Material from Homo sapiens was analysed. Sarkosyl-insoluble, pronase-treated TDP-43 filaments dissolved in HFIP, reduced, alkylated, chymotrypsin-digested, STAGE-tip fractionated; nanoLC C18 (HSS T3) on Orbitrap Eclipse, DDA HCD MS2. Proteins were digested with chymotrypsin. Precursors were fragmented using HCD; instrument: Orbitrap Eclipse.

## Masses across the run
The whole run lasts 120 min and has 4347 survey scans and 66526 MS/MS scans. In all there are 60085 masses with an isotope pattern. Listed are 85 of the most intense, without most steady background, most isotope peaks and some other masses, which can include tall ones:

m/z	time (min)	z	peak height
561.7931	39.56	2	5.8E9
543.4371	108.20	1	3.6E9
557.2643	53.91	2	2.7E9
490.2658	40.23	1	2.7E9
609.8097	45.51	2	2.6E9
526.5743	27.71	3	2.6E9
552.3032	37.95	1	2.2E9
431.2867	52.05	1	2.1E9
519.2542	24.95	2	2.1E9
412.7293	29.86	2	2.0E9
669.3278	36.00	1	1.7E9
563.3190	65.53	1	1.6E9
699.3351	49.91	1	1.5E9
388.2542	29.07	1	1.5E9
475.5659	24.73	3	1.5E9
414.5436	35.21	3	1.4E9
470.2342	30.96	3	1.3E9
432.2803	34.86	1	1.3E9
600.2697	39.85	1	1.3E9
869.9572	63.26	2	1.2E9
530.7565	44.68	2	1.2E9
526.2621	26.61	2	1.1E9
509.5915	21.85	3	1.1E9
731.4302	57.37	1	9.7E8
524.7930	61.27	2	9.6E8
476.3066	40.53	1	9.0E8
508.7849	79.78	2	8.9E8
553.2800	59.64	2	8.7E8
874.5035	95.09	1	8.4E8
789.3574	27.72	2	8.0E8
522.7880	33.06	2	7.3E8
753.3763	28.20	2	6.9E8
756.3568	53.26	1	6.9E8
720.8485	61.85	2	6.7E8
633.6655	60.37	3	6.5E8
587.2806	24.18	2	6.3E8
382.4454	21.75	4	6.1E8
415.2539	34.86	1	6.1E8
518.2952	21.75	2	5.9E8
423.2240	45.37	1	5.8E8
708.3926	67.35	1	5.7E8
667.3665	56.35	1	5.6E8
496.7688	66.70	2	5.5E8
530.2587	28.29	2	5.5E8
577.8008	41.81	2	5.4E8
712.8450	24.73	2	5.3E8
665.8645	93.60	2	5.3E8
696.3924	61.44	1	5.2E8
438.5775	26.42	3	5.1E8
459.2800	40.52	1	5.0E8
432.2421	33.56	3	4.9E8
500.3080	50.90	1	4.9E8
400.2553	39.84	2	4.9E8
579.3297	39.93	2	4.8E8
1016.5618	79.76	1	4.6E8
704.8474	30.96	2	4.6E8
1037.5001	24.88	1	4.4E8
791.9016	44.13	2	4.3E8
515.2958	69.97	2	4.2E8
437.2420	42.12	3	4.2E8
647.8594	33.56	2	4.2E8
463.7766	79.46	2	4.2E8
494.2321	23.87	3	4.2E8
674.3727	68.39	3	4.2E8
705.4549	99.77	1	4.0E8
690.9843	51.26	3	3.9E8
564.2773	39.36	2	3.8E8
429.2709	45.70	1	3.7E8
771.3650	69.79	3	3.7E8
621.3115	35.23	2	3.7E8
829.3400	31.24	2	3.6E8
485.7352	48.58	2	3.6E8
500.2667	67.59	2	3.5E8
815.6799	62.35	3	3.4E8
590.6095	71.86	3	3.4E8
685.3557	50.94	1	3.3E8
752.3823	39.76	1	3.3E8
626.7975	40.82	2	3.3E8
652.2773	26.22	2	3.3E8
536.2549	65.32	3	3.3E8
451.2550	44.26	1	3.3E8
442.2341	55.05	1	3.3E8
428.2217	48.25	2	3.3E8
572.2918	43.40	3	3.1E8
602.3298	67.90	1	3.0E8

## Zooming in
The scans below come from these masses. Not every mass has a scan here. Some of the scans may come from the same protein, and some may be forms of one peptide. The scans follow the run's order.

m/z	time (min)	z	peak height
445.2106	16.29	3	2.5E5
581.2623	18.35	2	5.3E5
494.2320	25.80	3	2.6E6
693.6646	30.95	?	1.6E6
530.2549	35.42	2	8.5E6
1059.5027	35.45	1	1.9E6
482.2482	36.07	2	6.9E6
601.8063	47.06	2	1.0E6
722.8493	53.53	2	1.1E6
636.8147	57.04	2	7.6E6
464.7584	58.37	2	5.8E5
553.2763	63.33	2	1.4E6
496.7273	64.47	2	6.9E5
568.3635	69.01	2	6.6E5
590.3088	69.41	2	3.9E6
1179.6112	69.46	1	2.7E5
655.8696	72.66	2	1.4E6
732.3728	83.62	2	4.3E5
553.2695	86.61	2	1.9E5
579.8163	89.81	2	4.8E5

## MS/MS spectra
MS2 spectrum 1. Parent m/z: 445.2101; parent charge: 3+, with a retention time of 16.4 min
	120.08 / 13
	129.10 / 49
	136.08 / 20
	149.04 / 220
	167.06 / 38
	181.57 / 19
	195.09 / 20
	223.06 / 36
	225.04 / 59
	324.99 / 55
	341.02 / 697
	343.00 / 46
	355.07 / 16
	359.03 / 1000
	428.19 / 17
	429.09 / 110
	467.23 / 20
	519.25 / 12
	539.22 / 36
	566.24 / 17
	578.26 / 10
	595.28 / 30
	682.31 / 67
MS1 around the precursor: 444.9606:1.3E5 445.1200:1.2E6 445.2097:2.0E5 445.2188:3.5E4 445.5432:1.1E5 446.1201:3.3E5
Fragment matches: {"467.23": "y(3) +ERY", "595.28": "y(4) +Q", "682.31": "y(5) +S", "195.09": "b(2) +GH", "539.22": "b(5) +SEQ", "578.26": "y(4)-NH3", "136.08": "Imm-Y"}
Proposed peptides:
1. GHSEQISQERY 0.90
From: Transmembrane protein 106B (TMEM106B, Q9NUM4)

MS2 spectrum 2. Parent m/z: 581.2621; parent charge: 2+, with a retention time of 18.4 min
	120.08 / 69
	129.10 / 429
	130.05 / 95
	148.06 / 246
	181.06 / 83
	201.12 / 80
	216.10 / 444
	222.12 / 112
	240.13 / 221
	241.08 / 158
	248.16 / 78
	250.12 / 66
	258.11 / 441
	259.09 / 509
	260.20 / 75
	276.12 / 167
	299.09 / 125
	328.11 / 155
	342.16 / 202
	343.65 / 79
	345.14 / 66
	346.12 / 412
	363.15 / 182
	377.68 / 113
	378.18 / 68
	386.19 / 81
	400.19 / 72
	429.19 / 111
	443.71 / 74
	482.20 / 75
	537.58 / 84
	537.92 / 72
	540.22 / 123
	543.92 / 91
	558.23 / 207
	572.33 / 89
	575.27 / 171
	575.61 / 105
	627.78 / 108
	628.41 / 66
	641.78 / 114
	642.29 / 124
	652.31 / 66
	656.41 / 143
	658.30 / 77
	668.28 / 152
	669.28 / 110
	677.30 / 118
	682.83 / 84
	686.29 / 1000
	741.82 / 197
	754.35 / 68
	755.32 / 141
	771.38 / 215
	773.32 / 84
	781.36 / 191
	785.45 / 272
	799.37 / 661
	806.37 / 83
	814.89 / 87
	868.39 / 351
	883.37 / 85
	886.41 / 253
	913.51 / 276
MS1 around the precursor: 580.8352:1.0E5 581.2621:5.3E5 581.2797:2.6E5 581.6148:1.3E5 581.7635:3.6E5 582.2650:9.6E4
Fragment matches: {"148.06": "y(1) +E", "276.12": "y(2) +Q", "363.15": "y(3) +S", "342.16": "b(3) +FGH", "429.19": "b(4) +S", "558.23": "b(5) +E", "686.29": "b(6) +Q", "343.65": "b(6)^2", "799.37": "b(7) +I", "400.19": "b(7)^2", "886.41": "b(8) +S", "443.71": "b(8)^2", "130.05": "y(1)-H2O", "258.11": "y(2)-H2O", "259.09": "y(2)-NH3", "345.14": "y(3)-H2O", "346.12": "y(3)-NH3", "540.22": "b(5)-H2O", "668.28": "b(6)-H2O", "781.36": "b(7)-H2O", "868.39": "b(8)-H2O", "658.30": "a(6)", "771.38": "a(7)", "201.12": "int. IS", "216.10": "int. SQ", "482.20": "int. HSEQ", "120.08": "Imm-F"}
Proposed peptides:
1. FGHSEQISQE 0.99
From: Transmembrane protein 106B (TMEM106B, Q9NUM4)

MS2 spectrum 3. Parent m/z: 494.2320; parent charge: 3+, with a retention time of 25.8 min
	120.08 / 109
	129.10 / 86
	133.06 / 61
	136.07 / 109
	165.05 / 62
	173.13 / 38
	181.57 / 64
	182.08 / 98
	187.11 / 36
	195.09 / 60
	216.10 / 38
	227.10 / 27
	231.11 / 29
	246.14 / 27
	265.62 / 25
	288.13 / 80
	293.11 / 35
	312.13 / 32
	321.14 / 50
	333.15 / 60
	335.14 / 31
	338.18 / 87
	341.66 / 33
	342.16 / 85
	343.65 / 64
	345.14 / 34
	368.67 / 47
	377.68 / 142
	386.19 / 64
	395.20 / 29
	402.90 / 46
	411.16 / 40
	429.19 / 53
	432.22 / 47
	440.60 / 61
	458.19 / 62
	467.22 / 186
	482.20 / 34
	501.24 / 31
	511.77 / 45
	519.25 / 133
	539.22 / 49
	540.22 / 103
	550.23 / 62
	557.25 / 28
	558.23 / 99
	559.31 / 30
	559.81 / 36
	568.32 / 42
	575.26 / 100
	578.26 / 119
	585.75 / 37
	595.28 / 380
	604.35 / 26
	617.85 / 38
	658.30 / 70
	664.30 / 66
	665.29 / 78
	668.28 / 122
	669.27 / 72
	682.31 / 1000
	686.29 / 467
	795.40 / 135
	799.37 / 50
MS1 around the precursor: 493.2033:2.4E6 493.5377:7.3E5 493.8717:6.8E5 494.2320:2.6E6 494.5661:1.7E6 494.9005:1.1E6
Against scan 1, this peptide measures about 147.07 Da heavier. Shared peaks include that scan's y(3), y(4) and y(5). Moved by the same mass: scan 1's b(2) to 342.16 (b(3) here), b(5) to 686.29 (b(6) here).
Fragment matches: {"182.08": "y(1) +Y", "338.18": "y(2) +R", "467.22": "y(3) +E", "595.28": "y(4) +Q", "682.31": "y(5) +S", "341.66": "y(5)^2", "795.40": "y(6) +I", "342.16": "b(3) +FGH", "429.19": "b(4) +S", "558.23": "b(5) +E", "686.29": "b(6) +Q", "343.65": "b(6)^2", "799.37": "b(7) +I", "578.26": "y(4)-NH3", "664.30": "y(5)-H2O", "665.29": "y(5)-NH3", "333.15": "y(5)-NH3^2", "540.22": "b(5)-H2O", "668.28": "b(6)-H2O", "335.14": "b(6)-NH3^2", "658.30": "a(6)", "195.09": "int. GH", "216.10": "int. SQ", "345.14": "int. SEQ", "411.16": "int. GHSE", "482.20": "int. HSEQ", "501.24": "int. SQER", "120.08": "Imm-F", "136.07": "Imm-Y"}
Proposed peptides:
1. FGHSEQISQERY 0.99
From: Transmembrane protein 106B (TMEM106B, Q9NUM4)

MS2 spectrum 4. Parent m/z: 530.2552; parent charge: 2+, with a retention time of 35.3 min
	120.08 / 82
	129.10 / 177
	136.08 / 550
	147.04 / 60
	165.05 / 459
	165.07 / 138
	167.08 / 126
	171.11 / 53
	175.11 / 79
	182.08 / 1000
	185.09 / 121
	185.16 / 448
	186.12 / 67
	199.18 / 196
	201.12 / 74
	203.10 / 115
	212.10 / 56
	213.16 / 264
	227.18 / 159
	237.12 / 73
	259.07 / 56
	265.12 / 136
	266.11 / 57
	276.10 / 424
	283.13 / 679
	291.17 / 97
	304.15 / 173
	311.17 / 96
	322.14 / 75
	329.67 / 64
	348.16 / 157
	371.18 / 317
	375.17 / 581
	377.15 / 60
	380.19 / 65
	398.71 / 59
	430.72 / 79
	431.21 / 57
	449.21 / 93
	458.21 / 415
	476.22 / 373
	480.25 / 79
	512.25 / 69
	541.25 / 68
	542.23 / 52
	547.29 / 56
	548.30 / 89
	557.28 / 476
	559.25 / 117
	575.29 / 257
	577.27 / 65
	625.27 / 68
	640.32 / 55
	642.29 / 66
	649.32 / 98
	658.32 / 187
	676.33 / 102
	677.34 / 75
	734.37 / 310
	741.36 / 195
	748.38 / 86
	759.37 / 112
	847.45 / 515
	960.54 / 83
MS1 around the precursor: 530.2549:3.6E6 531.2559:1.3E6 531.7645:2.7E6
Fragment matches: {"182.08": "y(1) +Y", "283.13": "y(2) +T", "276.10": "b(2) +M[Oxidation]Q", "375.17": "b(3) +V", "476.22": "b(4) +T", "575.29": "b(5) +V", "676.33": "b(6) +T", "265.12": "y(2)-H2O", "212.10": "b(2)-CH4SO", "259.07": "b(2)-NH3", "311.17": "b(3)-CH4SO", "458.21": "b(4)-H2O", "557.28": "b(5)-H2O", "658.32": "b(6)-H2O", "759.37": "b(7)-H2O", "547.29": "a(5)", "175.11": "int. TT-CO", "185.09": "int. TT-H2O", "201.12": "int. VT", "203.10": "int. TT", "304.15": "int. TTT", "136.08": "Imm-Y"}
Proposed peptides:
1. M[Oxidation]QVTVTTTY 0.99
From: Transmembrane protein 106B (TMEM106B, Q9NUM4)

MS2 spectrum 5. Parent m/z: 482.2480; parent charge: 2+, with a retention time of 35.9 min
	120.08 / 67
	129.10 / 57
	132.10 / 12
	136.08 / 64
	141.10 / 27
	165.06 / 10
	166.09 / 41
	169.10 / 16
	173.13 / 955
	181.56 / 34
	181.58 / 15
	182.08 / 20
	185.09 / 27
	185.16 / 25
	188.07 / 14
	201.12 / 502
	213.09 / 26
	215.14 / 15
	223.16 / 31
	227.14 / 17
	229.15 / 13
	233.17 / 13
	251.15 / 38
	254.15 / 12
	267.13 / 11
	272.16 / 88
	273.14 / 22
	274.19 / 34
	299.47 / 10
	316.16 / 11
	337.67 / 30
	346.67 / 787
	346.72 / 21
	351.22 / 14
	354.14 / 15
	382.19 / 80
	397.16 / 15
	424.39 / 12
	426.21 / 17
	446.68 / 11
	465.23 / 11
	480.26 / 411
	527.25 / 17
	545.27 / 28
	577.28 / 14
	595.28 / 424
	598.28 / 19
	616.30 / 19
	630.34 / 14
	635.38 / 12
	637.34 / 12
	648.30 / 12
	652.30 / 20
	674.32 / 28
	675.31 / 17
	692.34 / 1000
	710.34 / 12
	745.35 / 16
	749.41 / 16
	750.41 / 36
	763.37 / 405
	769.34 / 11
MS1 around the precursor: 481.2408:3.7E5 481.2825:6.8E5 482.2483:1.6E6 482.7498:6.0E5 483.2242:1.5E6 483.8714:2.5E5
Fragment matches: {"166.09": "y(1) +F", "267.13": "y(2) +T", "480.26": "y(4) +GR", "595.28": "y(5) +D", "692.34": "y(6) +P", "346.67": "y(6)^2", "763.37": "y(7) +A", "382.19": "y(7)^2", "201.12": "b(2) +SL", "272.16": "b(3) +A", "674.32": "y(6)-H2O", "675.31": "y(6)-NH3", "337.67": "y(6)-H2O^2", "254.15": "b(3)-H2O", "173.13": "a(2)", "141.10": "int. AP-CO", "169.10": "int. AP", "185.09": "int. PD-CO", "213.09": "int. PD", "426.21": "int. PDGR", "120.08": "Imm-F"}
Proposed peptides:
1. SLAPDGRTF 0.99
From: Guanine nucleotide-binding protein G(I)/G(S)/G(T) subunit beta-2 (GNB2, P62879)

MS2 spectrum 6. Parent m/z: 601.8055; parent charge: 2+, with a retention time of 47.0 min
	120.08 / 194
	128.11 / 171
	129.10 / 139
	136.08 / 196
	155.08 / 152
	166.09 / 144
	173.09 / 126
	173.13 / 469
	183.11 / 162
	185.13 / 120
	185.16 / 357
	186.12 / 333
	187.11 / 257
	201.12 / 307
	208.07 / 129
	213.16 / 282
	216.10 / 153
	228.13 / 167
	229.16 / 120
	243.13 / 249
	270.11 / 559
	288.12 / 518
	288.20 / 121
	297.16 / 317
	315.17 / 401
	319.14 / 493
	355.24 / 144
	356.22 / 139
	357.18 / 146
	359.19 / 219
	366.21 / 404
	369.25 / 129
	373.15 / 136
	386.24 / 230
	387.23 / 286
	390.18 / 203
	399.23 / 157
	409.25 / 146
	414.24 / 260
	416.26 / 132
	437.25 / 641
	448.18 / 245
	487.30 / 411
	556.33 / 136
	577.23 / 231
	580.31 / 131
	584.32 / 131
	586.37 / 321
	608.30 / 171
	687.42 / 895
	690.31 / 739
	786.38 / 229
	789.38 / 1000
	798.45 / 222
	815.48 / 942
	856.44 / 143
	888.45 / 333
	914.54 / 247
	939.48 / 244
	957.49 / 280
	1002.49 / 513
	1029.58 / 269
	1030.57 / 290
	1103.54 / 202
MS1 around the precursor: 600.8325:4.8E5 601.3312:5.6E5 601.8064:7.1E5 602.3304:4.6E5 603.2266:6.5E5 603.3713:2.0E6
Fragment matches: {"319.14": "y(2) +HY", "448.18": "y(3) +E", "577.23": "y(4) +E", "690.31": "y(5) +L", "789.38": "y(6) +V", "888.45": "y(7) +V", "1002.49": "y(8) +N", "1103.54": "y(9) +T", "201.12": "b(2) +VT", "315.17": "b(3) +N", "414.24": "b(4) +V", "183.11": "b(2)-H2O", "297.16": "b(3)-H2O", "173.13": "a(2)", "386.24": "a(4)", "136.08": "Imm-Y"}
Proposed peptides:
1. VTNVVLEEHY 0.99
From: Disco-interacting protein 2 homolog B (DIP2B, Q9P265) (or a close relative)

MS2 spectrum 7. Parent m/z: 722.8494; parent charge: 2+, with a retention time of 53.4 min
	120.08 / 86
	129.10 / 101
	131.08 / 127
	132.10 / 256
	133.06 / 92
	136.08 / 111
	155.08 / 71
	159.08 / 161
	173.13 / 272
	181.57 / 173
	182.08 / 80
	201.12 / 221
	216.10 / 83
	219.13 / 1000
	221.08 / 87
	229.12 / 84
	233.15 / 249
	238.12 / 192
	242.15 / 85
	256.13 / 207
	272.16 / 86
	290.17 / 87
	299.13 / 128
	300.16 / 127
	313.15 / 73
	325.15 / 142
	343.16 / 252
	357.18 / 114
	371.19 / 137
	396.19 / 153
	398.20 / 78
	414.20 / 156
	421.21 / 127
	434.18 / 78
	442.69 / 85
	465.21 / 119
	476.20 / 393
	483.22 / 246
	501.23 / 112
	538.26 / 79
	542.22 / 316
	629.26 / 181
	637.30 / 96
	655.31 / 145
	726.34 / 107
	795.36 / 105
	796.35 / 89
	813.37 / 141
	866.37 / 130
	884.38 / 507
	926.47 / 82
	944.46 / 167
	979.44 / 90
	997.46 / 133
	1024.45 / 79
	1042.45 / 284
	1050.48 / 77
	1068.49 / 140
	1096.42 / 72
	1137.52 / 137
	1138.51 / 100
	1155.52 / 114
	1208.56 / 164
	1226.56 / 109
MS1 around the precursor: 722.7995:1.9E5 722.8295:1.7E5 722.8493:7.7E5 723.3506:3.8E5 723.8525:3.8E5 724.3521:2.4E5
Fragment matches: {"132.10": "y(1) +L", "219.13": "y(2) +S", "290.17": "y(3) +A", "944.46": "y(9)", "159.08": "b(2) +GT", "256.13": "b(3) +P", "313.15": "b(4) +G", "414.20": "b(5) +T", "501.23": "b(6) +S", "813.37": "b(9) +PSQ", "1042.45": "b(11) +ND", "1155.52": "b(12) +L", "1226.56": "b(13) +A", "201.12": "y(2)-H2O", "272.16": "y(3)-H2O", "926.47": "y(9)-H2O", "238.12": "b(3)-H2O", "396.19": "b(5)-H2O", "483.22": "b(6)-H2O", "795.36": "b(9)-H2O", "796.35": "b(9)-NH3", "1024.45": "b(11)-H2O", "1137.52": "b(12)-H2O", "1138.51": "b(12)-NH3", "1208.56": "b(13)-H2O", "131.08": "a(2)", "155.08": "int. PG", "216.10": "int. SQ", "229.12": "int. DL", "300.16": "int. DLA", "343.16": "int. NDL", "357.18": "int. TPGT", "542.22": "int. PSQND", "655.31": "int. PSQNDL"}
Proposed peptides:
1. GTPGTSPSQNDLASL 0.99
From: Small glutamine-rich tetratricopeptide repeat-containing protein alpha (SGTA, O43765)

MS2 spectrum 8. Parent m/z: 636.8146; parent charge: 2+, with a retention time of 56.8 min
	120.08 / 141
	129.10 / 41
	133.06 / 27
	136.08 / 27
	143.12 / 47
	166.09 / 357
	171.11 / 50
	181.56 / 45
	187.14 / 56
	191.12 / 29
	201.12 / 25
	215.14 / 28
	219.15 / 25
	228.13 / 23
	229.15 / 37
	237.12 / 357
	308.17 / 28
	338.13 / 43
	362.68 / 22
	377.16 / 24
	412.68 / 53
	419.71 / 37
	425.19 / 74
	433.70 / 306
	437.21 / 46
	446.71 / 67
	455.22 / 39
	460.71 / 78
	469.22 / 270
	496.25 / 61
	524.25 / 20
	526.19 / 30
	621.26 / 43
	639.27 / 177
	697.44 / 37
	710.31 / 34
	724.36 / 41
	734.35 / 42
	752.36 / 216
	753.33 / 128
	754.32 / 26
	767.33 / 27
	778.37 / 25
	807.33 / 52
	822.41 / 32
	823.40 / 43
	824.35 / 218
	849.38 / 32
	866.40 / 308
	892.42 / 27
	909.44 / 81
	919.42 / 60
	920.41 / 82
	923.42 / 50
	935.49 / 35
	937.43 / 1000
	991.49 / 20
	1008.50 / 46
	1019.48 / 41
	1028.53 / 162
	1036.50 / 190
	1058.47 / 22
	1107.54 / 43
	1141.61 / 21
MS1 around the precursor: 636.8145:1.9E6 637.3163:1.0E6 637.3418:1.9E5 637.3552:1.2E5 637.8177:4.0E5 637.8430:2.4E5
Fragment matches: {"166.09": "y(1) +F", "237.12": "y(2) +A", "171.11": "b(2) +IG", "308.17": "b(3) +H", "437.21": "b(4) +E", "524.25": "b(5) +S", "639.27": "b(6) +D", "752.36": "b(7) +I", "866.40": "b(8) +N", "433.70": "b(8)^2", "937.43": "b(9) +A", "469.22": "b(9)^2", "1036.50": "b(10) +V", "1107.54": "b(11) +A", "621.26": "b(6)-H2O", "734.35": "b(7)-H2O", "849.38": "b(8)-NH3", "425.19": "b(8)-NH3^2", "919.42": "b(9)-H2O", "920.41": "b(9)-NH3", "460.71": "b(9)-NH3^2", "1019.48": "b(10)-NH3", "143.12": "a(2)", "724.36": "a(7)", "909.44": "a(9)", "228.13": "int. IN", "120.08": "Imm-F"}
Proposed peptides:
1. IGHESDINAVAF 0.99
From: Guanine nucleotide-binding protein G(I)/G(S)/G(T) subunit beta-2 (GNB2, P62879)

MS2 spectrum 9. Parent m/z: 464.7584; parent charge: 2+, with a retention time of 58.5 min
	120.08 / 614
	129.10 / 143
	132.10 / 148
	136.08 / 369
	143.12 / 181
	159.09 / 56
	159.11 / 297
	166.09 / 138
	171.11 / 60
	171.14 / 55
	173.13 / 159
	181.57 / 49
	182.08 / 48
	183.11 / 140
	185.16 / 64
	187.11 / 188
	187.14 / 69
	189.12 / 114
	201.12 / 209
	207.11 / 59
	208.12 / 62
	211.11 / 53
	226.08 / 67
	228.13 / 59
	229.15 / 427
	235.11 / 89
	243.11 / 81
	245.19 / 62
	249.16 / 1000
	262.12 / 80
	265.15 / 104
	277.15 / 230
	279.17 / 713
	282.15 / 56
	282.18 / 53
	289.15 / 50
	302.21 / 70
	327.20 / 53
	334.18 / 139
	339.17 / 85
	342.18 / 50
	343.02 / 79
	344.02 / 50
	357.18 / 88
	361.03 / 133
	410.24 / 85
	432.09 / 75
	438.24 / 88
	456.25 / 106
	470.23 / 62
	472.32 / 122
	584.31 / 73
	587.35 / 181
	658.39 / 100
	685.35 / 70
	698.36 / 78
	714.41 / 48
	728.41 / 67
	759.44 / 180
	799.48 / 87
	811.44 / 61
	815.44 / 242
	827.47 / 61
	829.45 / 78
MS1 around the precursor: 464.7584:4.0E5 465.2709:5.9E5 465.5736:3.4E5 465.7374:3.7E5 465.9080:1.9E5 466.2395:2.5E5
Fragment matches: {"132.10": "y(1) +L", "171.11": "b(2) +GL", "228.13": "b(3) +G", "342.18": "b(4) +N", "470.23": "b(5) +Q", "698.36": "b(7) +VE", "143.12": "a(2)", "456.25": "precursor-NH3^2"}
Proposed peptides:
1. GLGNQVEVL 0.85
From: Disco-interacting protein 2 homolog B (DIP2B, Q9P265)

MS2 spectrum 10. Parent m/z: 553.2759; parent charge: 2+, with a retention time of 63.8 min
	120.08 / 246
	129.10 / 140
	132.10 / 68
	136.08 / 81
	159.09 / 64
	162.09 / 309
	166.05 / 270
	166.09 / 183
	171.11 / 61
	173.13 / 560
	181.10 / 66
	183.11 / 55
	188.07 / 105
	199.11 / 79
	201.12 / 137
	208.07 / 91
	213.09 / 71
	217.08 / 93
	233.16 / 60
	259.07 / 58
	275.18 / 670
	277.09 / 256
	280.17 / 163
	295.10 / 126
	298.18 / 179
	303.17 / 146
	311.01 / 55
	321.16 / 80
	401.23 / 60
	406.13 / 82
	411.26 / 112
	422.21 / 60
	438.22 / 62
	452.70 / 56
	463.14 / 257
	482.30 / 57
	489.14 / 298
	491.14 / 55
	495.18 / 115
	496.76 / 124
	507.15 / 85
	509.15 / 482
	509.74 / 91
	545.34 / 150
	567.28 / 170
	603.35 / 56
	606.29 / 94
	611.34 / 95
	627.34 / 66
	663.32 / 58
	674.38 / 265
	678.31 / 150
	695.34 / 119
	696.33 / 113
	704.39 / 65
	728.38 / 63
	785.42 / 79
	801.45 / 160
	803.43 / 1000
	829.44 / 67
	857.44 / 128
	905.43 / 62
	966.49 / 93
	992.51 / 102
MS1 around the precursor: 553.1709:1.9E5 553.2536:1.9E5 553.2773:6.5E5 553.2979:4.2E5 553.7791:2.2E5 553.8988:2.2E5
Fragment matches: {"166.05": "y(1) +M[Oxidation]", "295.10": "y(2) +E", "495.18": "y(4) +AE", "905.43": "y(8)", "201.12": "b(2) +TV", "298.18": "b(3) +P", "277.09": "y(2)-H2O", "406.13": "y(3)-H2O", "183.11": "b(2)-H2O", "280.17": "b(3)-H2O", "173.13": "a(2)", "411.26": "int. PTVI", "482.30": "int. PTVIA", "611.34": "int. PTVIAE"}
Proposed peptides:
1. TVPTVIAEEM[Oxidation] 0.99
From: Transmembrane protein 106B (TMEM106B, Q9NUM4)

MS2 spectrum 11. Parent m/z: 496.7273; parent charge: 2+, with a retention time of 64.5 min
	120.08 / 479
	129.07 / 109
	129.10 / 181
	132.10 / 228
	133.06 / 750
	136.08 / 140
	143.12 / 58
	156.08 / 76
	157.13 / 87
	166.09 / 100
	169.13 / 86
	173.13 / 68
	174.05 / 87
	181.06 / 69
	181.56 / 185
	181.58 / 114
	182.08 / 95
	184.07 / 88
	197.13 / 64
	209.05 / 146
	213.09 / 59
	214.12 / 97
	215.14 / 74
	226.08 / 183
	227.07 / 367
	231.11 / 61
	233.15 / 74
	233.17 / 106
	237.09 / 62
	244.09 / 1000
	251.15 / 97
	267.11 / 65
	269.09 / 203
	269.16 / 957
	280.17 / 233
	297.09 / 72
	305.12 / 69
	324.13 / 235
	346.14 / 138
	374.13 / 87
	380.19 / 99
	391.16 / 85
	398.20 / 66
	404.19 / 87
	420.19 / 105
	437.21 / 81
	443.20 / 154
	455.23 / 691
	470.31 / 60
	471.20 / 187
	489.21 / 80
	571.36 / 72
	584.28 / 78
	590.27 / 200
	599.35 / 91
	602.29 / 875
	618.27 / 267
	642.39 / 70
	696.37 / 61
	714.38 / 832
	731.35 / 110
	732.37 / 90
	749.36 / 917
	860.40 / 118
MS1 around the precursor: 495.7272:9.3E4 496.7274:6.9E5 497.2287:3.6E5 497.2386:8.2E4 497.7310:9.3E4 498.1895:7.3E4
Fragment matches: {"132.10": "y(1) +L", "269.16": "y(2) +H", "398.20": "y(3) +E", "455.23": "y(4) +G", "602.29": "y(5) +F", "749.36": "y(6) +F", "244.09": "b(2) +DQ", "391.16": "b(3) +F", "251.15": "y(2)-H2O", "380.19": "y(3)-H2O", "437.21": "y(4)-H2O", "584.28": "y(5)-H2O", "731.35": "y(6)-H2O", "860.40": "y(7)-NH3", "226.08": "b(2)-H2O", "227.07": "b(2)-NH3", "374.13": "b(3)-NH3", "267.11": "int. EH", "324.13": "int. GEH", "471.20": "int. FGEH", "120.08": "Imm-F"}
Proposed peptides:
1. DQFFGEHL 0.99
From: Alpha-crystallin B chain (CRYAB, P02511)

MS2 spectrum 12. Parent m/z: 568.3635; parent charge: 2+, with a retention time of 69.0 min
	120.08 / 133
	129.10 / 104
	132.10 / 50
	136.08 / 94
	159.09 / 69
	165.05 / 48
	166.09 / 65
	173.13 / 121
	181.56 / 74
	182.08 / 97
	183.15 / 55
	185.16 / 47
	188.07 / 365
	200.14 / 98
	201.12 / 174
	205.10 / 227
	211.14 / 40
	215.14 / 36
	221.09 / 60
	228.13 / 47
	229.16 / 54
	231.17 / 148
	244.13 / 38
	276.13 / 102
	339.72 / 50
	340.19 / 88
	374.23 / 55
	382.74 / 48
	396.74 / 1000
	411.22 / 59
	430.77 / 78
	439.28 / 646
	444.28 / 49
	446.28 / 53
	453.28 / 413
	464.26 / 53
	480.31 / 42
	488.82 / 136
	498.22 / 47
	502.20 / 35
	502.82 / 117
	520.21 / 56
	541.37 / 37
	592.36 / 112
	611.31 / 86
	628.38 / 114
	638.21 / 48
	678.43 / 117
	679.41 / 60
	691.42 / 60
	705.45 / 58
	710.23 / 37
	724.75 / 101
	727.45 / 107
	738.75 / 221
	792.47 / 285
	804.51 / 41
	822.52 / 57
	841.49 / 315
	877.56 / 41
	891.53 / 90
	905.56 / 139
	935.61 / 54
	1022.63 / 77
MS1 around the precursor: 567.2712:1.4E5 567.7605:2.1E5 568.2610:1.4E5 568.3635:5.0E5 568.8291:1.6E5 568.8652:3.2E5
Fragment matches: {"132.10": "y(1) +L", "231.17": "y(2) +V", "822.52": "y(7)", "935.61": "y(8) +I", "1022.63": "y(9) +S", "201.12": "b(2) +IS", "541.37": "b(5) +IKV", "678.43": "b(6) +H", "339.72": "b(6)^2", "792.47": "b(7) +N", "396.74": "b(7)^2", "905.56": "b(8) +I", "453.28": "b(8)^2", "502.82": "b(9)^2 +V", "444.28": "b(8)-H2O^2", "173.13": "a(2)", "877.56": "a(8)", "464.26": "int. VHNI"}
Proposed peptides:
1. ISIKVHNIVL 0.99
From: Transmembrane protein 106B (TMEM106B, Q9NUM4)

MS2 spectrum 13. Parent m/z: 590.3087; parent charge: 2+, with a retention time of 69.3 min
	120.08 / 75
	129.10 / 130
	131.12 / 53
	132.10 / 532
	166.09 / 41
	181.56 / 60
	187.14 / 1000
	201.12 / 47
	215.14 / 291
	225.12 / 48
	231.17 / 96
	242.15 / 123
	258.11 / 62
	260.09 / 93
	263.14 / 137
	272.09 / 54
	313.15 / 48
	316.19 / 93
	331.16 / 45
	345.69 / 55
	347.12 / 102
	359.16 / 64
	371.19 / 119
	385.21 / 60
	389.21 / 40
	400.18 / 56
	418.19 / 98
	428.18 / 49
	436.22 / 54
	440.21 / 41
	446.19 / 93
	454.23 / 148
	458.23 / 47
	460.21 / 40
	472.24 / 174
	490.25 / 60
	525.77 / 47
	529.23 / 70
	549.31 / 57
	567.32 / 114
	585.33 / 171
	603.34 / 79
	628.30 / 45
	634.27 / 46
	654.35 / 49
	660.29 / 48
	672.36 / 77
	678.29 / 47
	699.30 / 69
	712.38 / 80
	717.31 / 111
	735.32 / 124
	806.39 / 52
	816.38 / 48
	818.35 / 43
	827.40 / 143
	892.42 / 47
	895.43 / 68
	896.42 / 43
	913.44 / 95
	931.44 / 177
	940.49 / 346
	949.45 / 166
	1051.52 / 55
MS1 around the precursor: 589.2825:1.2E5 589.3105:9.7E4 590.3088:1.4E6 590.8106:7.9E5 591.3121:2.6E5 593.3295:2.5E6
Fragment matches: {"132.10": "y(1) +L", "231.17": "y(2) +V", "215.14": "b(2) +TI", "316.19": "b(3) +T", "490.25": "b(5) +SS", "603.34": "b(6) +L", "892.42": "b(9) +SSD", "949.45": "b(10) +G", "385.21": "b(4)-H2O", "472.24": "b(5)-H2O", "585.33": "b(6)-H2O", "672.36": "b(7)-H2O", "931.44": "b(10)-H2O", "187.14": "a(2)", "201.12": "int. SL", "260.09": "int. SDG", "347.12": "int. SSDG", "359.16": "int. SDGV", "389.21": "int. ITSS"}
Proposed peptides:
1. TITSSLSSDGVL 0.99
From: Alpha-crystallin B chain (CRYAB, P02511)

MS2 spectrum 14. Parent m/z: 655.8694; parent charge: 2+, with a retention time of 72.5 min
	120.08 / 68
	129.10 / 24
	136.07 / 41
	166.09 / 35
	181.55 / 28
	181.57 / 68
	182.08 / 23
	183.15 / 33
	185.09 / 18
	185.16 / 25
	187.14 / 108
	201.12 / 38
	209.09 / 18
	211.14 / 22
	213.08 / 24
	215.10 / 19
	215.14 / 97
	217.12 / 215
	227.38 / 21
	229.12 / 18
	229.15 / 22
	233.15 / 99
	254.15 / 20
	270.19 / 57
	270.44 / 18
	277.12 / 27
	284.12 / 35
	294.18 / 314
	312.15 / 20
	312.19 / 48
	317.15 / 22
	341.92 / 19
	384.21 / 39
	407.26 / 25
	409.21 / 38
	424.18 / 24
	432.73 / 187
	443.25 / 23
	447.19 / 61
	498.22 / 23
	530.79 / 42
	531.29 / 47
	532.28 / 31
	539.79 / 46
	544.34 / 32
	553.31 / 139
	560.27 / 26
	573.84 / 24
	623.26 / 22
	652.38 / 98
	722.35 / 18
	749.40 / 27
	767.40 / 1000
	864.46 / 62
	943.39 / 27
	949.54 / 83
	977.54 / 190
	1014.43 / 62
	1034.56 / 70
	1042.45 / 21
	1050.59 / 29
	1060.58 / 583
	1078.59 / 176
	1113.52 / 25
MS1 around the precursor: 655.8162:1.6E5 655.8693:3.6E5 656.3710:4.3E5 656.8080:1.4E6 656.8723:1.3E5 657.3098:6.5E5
Fragment matches: {"233.15": "y(2) +IT", "553.31": "b(5)", "652.38": "b(6) +V", "767.40": "b(7) +D", "384.21": "b(7)^2", "864.46": "b(8) +P", "432.73": "b(8)^2", "977.54": "b(9) +L", "1078.59": "b(10) +T", "539.79": "b(10)^2", "215.14": "y(2)-H2O", "749.40": "b(7)-H2O", "1060.58": "b(10)-H2O", "530.79": "b(10)-H2O^2", "531.29": "b(10)-NH3^2", "949.54": "a(9)", "1050.59": "a(10)", "183.15": "int. IP-CO", "211.14": "int. IP", "215.10": "int. DV", "284.12": "int. PAD", "294.18": "int. PLT-H2O", "312.15": "int. VDP", "312.19": "int. PLT", "498.22": "int. PADVD"}
Proposed peptides:
1. RIPADVDPLTIT 0.99
From: Alpha-crystallin B chain (CRYAB, P02511)

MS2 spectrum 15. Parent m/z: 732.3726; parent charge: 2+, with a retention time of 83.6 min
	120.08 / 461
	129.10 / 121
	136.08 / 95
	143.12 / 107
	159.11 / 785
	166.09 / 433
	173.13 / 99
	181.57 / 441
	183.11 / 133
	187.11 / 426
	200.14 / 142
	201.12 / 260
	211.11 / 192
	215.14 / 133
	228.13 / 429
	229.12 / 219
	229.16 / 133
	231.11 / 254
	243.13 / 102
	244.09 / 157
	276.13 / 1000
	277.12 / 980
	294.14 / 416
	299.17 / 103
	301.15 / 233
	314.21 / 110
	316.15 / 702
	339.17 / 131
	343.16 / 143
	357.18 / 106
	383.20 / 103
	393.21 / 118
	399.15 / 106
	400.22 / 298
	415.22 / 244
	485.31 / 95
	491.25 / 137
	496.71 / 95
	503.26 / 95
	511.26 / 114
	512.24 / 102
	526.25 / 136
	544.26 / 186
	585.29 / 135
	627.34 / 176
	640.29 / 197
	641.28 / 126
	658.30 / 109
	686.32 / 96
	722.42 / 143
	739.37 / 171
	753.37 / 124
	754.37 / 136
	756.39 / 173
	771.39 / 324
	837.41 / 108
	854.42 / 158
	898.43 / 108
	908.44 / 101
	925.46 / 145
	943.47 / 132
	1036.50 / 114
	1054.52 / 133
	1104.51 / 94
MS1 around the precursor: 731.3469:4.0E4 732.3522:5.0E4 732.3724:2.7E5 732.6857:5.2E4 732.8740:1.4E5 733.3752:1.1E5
Fragment matches: {"166.09": "y(1) +F", "294.14": "y(2) +Q", "393.21": "y(3) +V", "187.11": "b(2) +SV", "316.15": "b(3) +E", "415.22": "b(4) +V", "544.26": "b(5) +E", "658.30": "b(6) +N", "771.39": "b(7) +I", "943.47": "b(9) +TA", "276.13": "y(2)-H2O", "277.12": "y(2)-NH3", "503.26": "y(4)-H2O", "526.25": "b(5)-H2O", "640.29": "b(6)-H2O", "641.28": "b(6)-NH3", "854.42": "b(8)-H2O", "925.46": "b(9)-H2O", "159.11": "a(2)", "200.14": "int. NI-CO", "201.12": "int. VE-CO", "211.11": "int. VE-H2O", "215.14": "int. IT", "228.13": "int. NI", "229.12": "int. VE", "244.09": "int. EN", "299.17": "int. AQV", "301.15": "int. TAQ", "339.17": "int. ENI-H2O", "343.16": "int. VEN", "357.18": "int. ENI", "400.22": "int. NITA", "120.08": "Imm-F"}
Proposed peptides:
1. SVEVENITAQVQF 0.99
From: Transmembrane protein 106B (TMEM106B, Q9NUM4)

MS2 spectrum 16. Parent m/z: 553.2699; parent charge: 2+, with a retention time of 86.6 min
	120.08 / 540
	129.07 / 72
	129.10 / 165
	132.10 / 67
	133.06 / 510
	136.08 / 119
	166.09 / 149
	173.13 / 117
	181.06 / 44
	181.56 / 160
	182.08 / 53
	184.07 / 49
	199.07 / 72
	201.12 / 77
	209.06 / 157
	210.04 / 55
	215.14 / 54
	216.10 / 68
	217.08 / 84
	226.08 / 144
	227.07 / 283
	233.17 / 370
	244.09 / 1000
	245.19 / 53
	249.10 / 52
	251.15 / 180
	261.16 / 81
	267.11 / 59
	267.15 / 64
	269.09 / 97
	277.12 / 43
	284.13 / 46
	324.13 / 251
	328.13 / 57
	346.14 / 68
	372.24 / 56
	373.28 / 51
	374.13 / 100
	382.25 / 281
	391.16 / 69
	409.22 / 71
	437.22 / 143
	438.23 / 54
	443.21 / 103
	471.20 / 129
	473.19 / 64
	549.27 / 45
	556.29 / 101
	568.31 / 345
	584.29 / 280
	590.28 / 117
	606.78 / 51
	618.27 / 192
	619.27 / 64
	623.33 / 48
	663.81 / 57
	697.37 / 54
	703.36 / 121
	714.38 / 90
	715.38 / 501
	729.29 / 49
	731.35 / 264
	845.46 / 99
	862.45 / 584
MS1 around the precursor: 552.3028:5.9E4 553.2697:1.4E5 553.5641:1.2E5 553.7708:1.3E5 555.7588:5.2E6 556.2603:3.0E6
Relative to scan 11, this peptide measures about 113.09 Da heavier. The peaks in common include that scan's b(2), b(3) and y(1). Shifted by that mass: that scan's y(2) to 382.25 (y(3) here), y(4) to 568.31 (y(5) here), y(5) to 715.38 (y(6) here), y(6) to 862.45 (y(7) here).
Fragment matches: {"132.10": "y(1) +L", "245.19": "y(2) +L", "382.25": "y(3) +H", "568.31": "y(5) +GE", "715.38": "y(6) +F", "862.45": "y(7) +F", "244.09": "b(2) +DQ", "391.16": "b(3) +F", "697.37": "y(6)-H2O", "226.08": "b(2)-H2O", "227.07": "b(2)-NH3", "216.10": "a(2)", "249.10": "int. EH-H2O", "251.15": "int. HL", "267.11": "int. EH", "324.13": "int. GEH", "437.22": "int. GEHL", "471.20": "int. FGEH", "120.08": "Imm-F"}
Proposed peptides:
1. DQFFGEHLL 0.99
From: Alpha-crystallin B chain (CRYAB, P02511)

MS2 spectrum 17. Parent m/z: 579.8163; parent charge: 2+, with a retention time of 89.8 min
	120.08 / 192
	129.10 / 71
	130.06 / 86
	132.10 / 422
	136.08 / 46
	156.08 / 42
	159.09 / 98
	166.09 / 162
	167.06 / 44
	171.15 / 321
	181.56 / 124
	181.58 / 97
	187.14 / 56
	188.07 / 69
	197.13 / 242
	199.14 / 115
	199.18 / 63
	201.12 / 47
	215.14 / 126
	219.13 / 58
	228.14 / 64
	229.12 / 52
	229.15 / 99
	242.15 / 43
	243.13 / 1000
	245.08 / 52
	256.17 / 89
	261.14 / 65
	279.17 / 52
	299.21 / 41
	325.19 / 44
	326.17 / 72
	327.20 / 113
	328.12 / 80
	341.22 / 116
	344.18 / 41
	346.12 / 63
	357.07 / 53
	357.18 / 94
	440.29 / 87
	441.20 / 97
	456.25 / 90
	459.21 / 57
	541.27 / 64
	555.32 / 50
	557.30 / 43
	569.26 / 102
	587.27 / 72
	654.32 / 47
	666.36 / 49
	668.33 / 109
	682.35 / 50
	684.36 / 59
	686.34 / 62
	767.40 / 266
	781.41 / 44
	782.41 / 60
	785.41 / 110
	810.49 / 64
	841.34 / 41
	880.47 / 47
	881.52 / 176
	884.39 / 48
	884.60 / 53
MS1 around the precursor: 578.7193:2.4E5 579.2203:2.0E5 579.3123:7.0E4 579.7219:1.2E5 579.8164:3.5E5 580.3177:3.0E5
Fragment matches: {"132.10": "y(1) +L", "261.14": "y(2) +E", "199.14": "b(2) +VV", "256.17": "b(3) +G", "327.20": "b(4) +A", "440.29": "b(5) +L", "684.36": "b(7) +DE", "785.41": "b(8) +T", "243.13": "y(2)-H2O", "767.40": "b(8)-H2O", "880.47": "b(9)-H2O", "171.15": "a(2)", "299.21": "a(4)", "187.14": "int. TL-CO", "197.13": "int. TL-H2O", "201.12": "int. LD-CO", "215.14": "int. TL", "228.14": "int. VGA", "229.12": "int. LD", "242.15": "int. GAL", "245.08": "int. DE", "326.17": "int. ETL-H2O", "328.12": "int. DET-H2O", "341.22": "int. VGAL", "344.18": "int. ETL", "346.12": "int. DET", "357.18": "int. GALD", "459.21": "int. LDET"}
Proposed peptides:
1. VVGALDETLEL 0.99
From: Disco-interacting protein 2 homolog B (DIP2B, Q9P265)

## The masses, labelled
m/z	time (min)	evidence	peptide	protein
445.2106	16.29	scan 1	GHSEQISQERY	TMEM106B
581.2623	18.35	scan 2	FGHSEQISQE	TMEM106B
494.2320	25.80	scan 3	FGHSEQISQERY	TMEM106B
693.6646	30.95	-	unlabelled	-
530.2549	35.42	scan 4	M[Oxidation]QVTVTTTY	TMEM106B
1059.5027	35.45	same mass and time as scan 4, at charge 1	M[Oxidation]QVTVTTTY	TMEM106B
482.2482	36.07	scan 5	SLAPDGRTF	GNB2
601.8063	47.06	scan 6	VTNVVLEEHY	DIP2B (or a close relative)
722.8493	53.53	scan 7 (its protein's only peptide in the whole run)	GTPGTSPSQNDLASL	SGTA (rests on one peptide)
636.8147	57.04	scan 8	IGHESDINAVAF	GNB2
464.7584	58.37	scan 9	GLGNQVEVL	DIP2B
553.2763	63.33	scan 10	TVPTVIAEEM[Oxidation]	TMEM106B
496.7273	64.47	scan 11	DQFFGEHL	CRYAB
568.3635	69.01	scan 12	ISIKVHNIVL	TMEM106B
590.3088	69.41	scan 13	TITSSLSSDGVL	CRYAB
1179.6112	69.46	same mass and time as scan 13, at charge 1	TITSSLSSDGVL	CRYAB
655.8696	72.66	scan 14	RIPADVDPLTIT	CRYAB
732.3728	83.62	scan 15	SVEVENITAQVQF	TMEM106B
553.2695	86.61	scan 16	DQFFGEHLL	CRYAB
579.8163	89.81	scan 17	VVGALDETLEL	DIP2B

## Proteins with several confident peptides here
- Scans 1, 2, 3, 4, 10, 12 and 15: 7 peptides of Transmembrane protein 106B (TMEM106B, Q9NUM4). These scans cover residues 159-171, 198-207, 217-226 and 228-248 of its 274 residues.
- Scans 5 and 8: 2 peptides of Guanine nucleotide-binding protein G(I)/G(S)/G(T) subunit beta-2 (GNB2, P62879). These scans cover residues 191-199 and 223-234 of its 340 residues.
- Scans 6, 9 and 17: 3 peptides of Disco-interacting protein 2 homolog B (DIP2B, Q9P265). These scans cover residues 1261-1269, 1459-1469 and 1522-1531 of its 1576 residues. 1 of the peptides could also come from a close relative.
- Scans 11, 13, 14 and 16: 4 peptides of Alpha-crystallin B chain (CRYAB, P02511). These scans cover residues 25-33 and 123-143 of its 175 residues.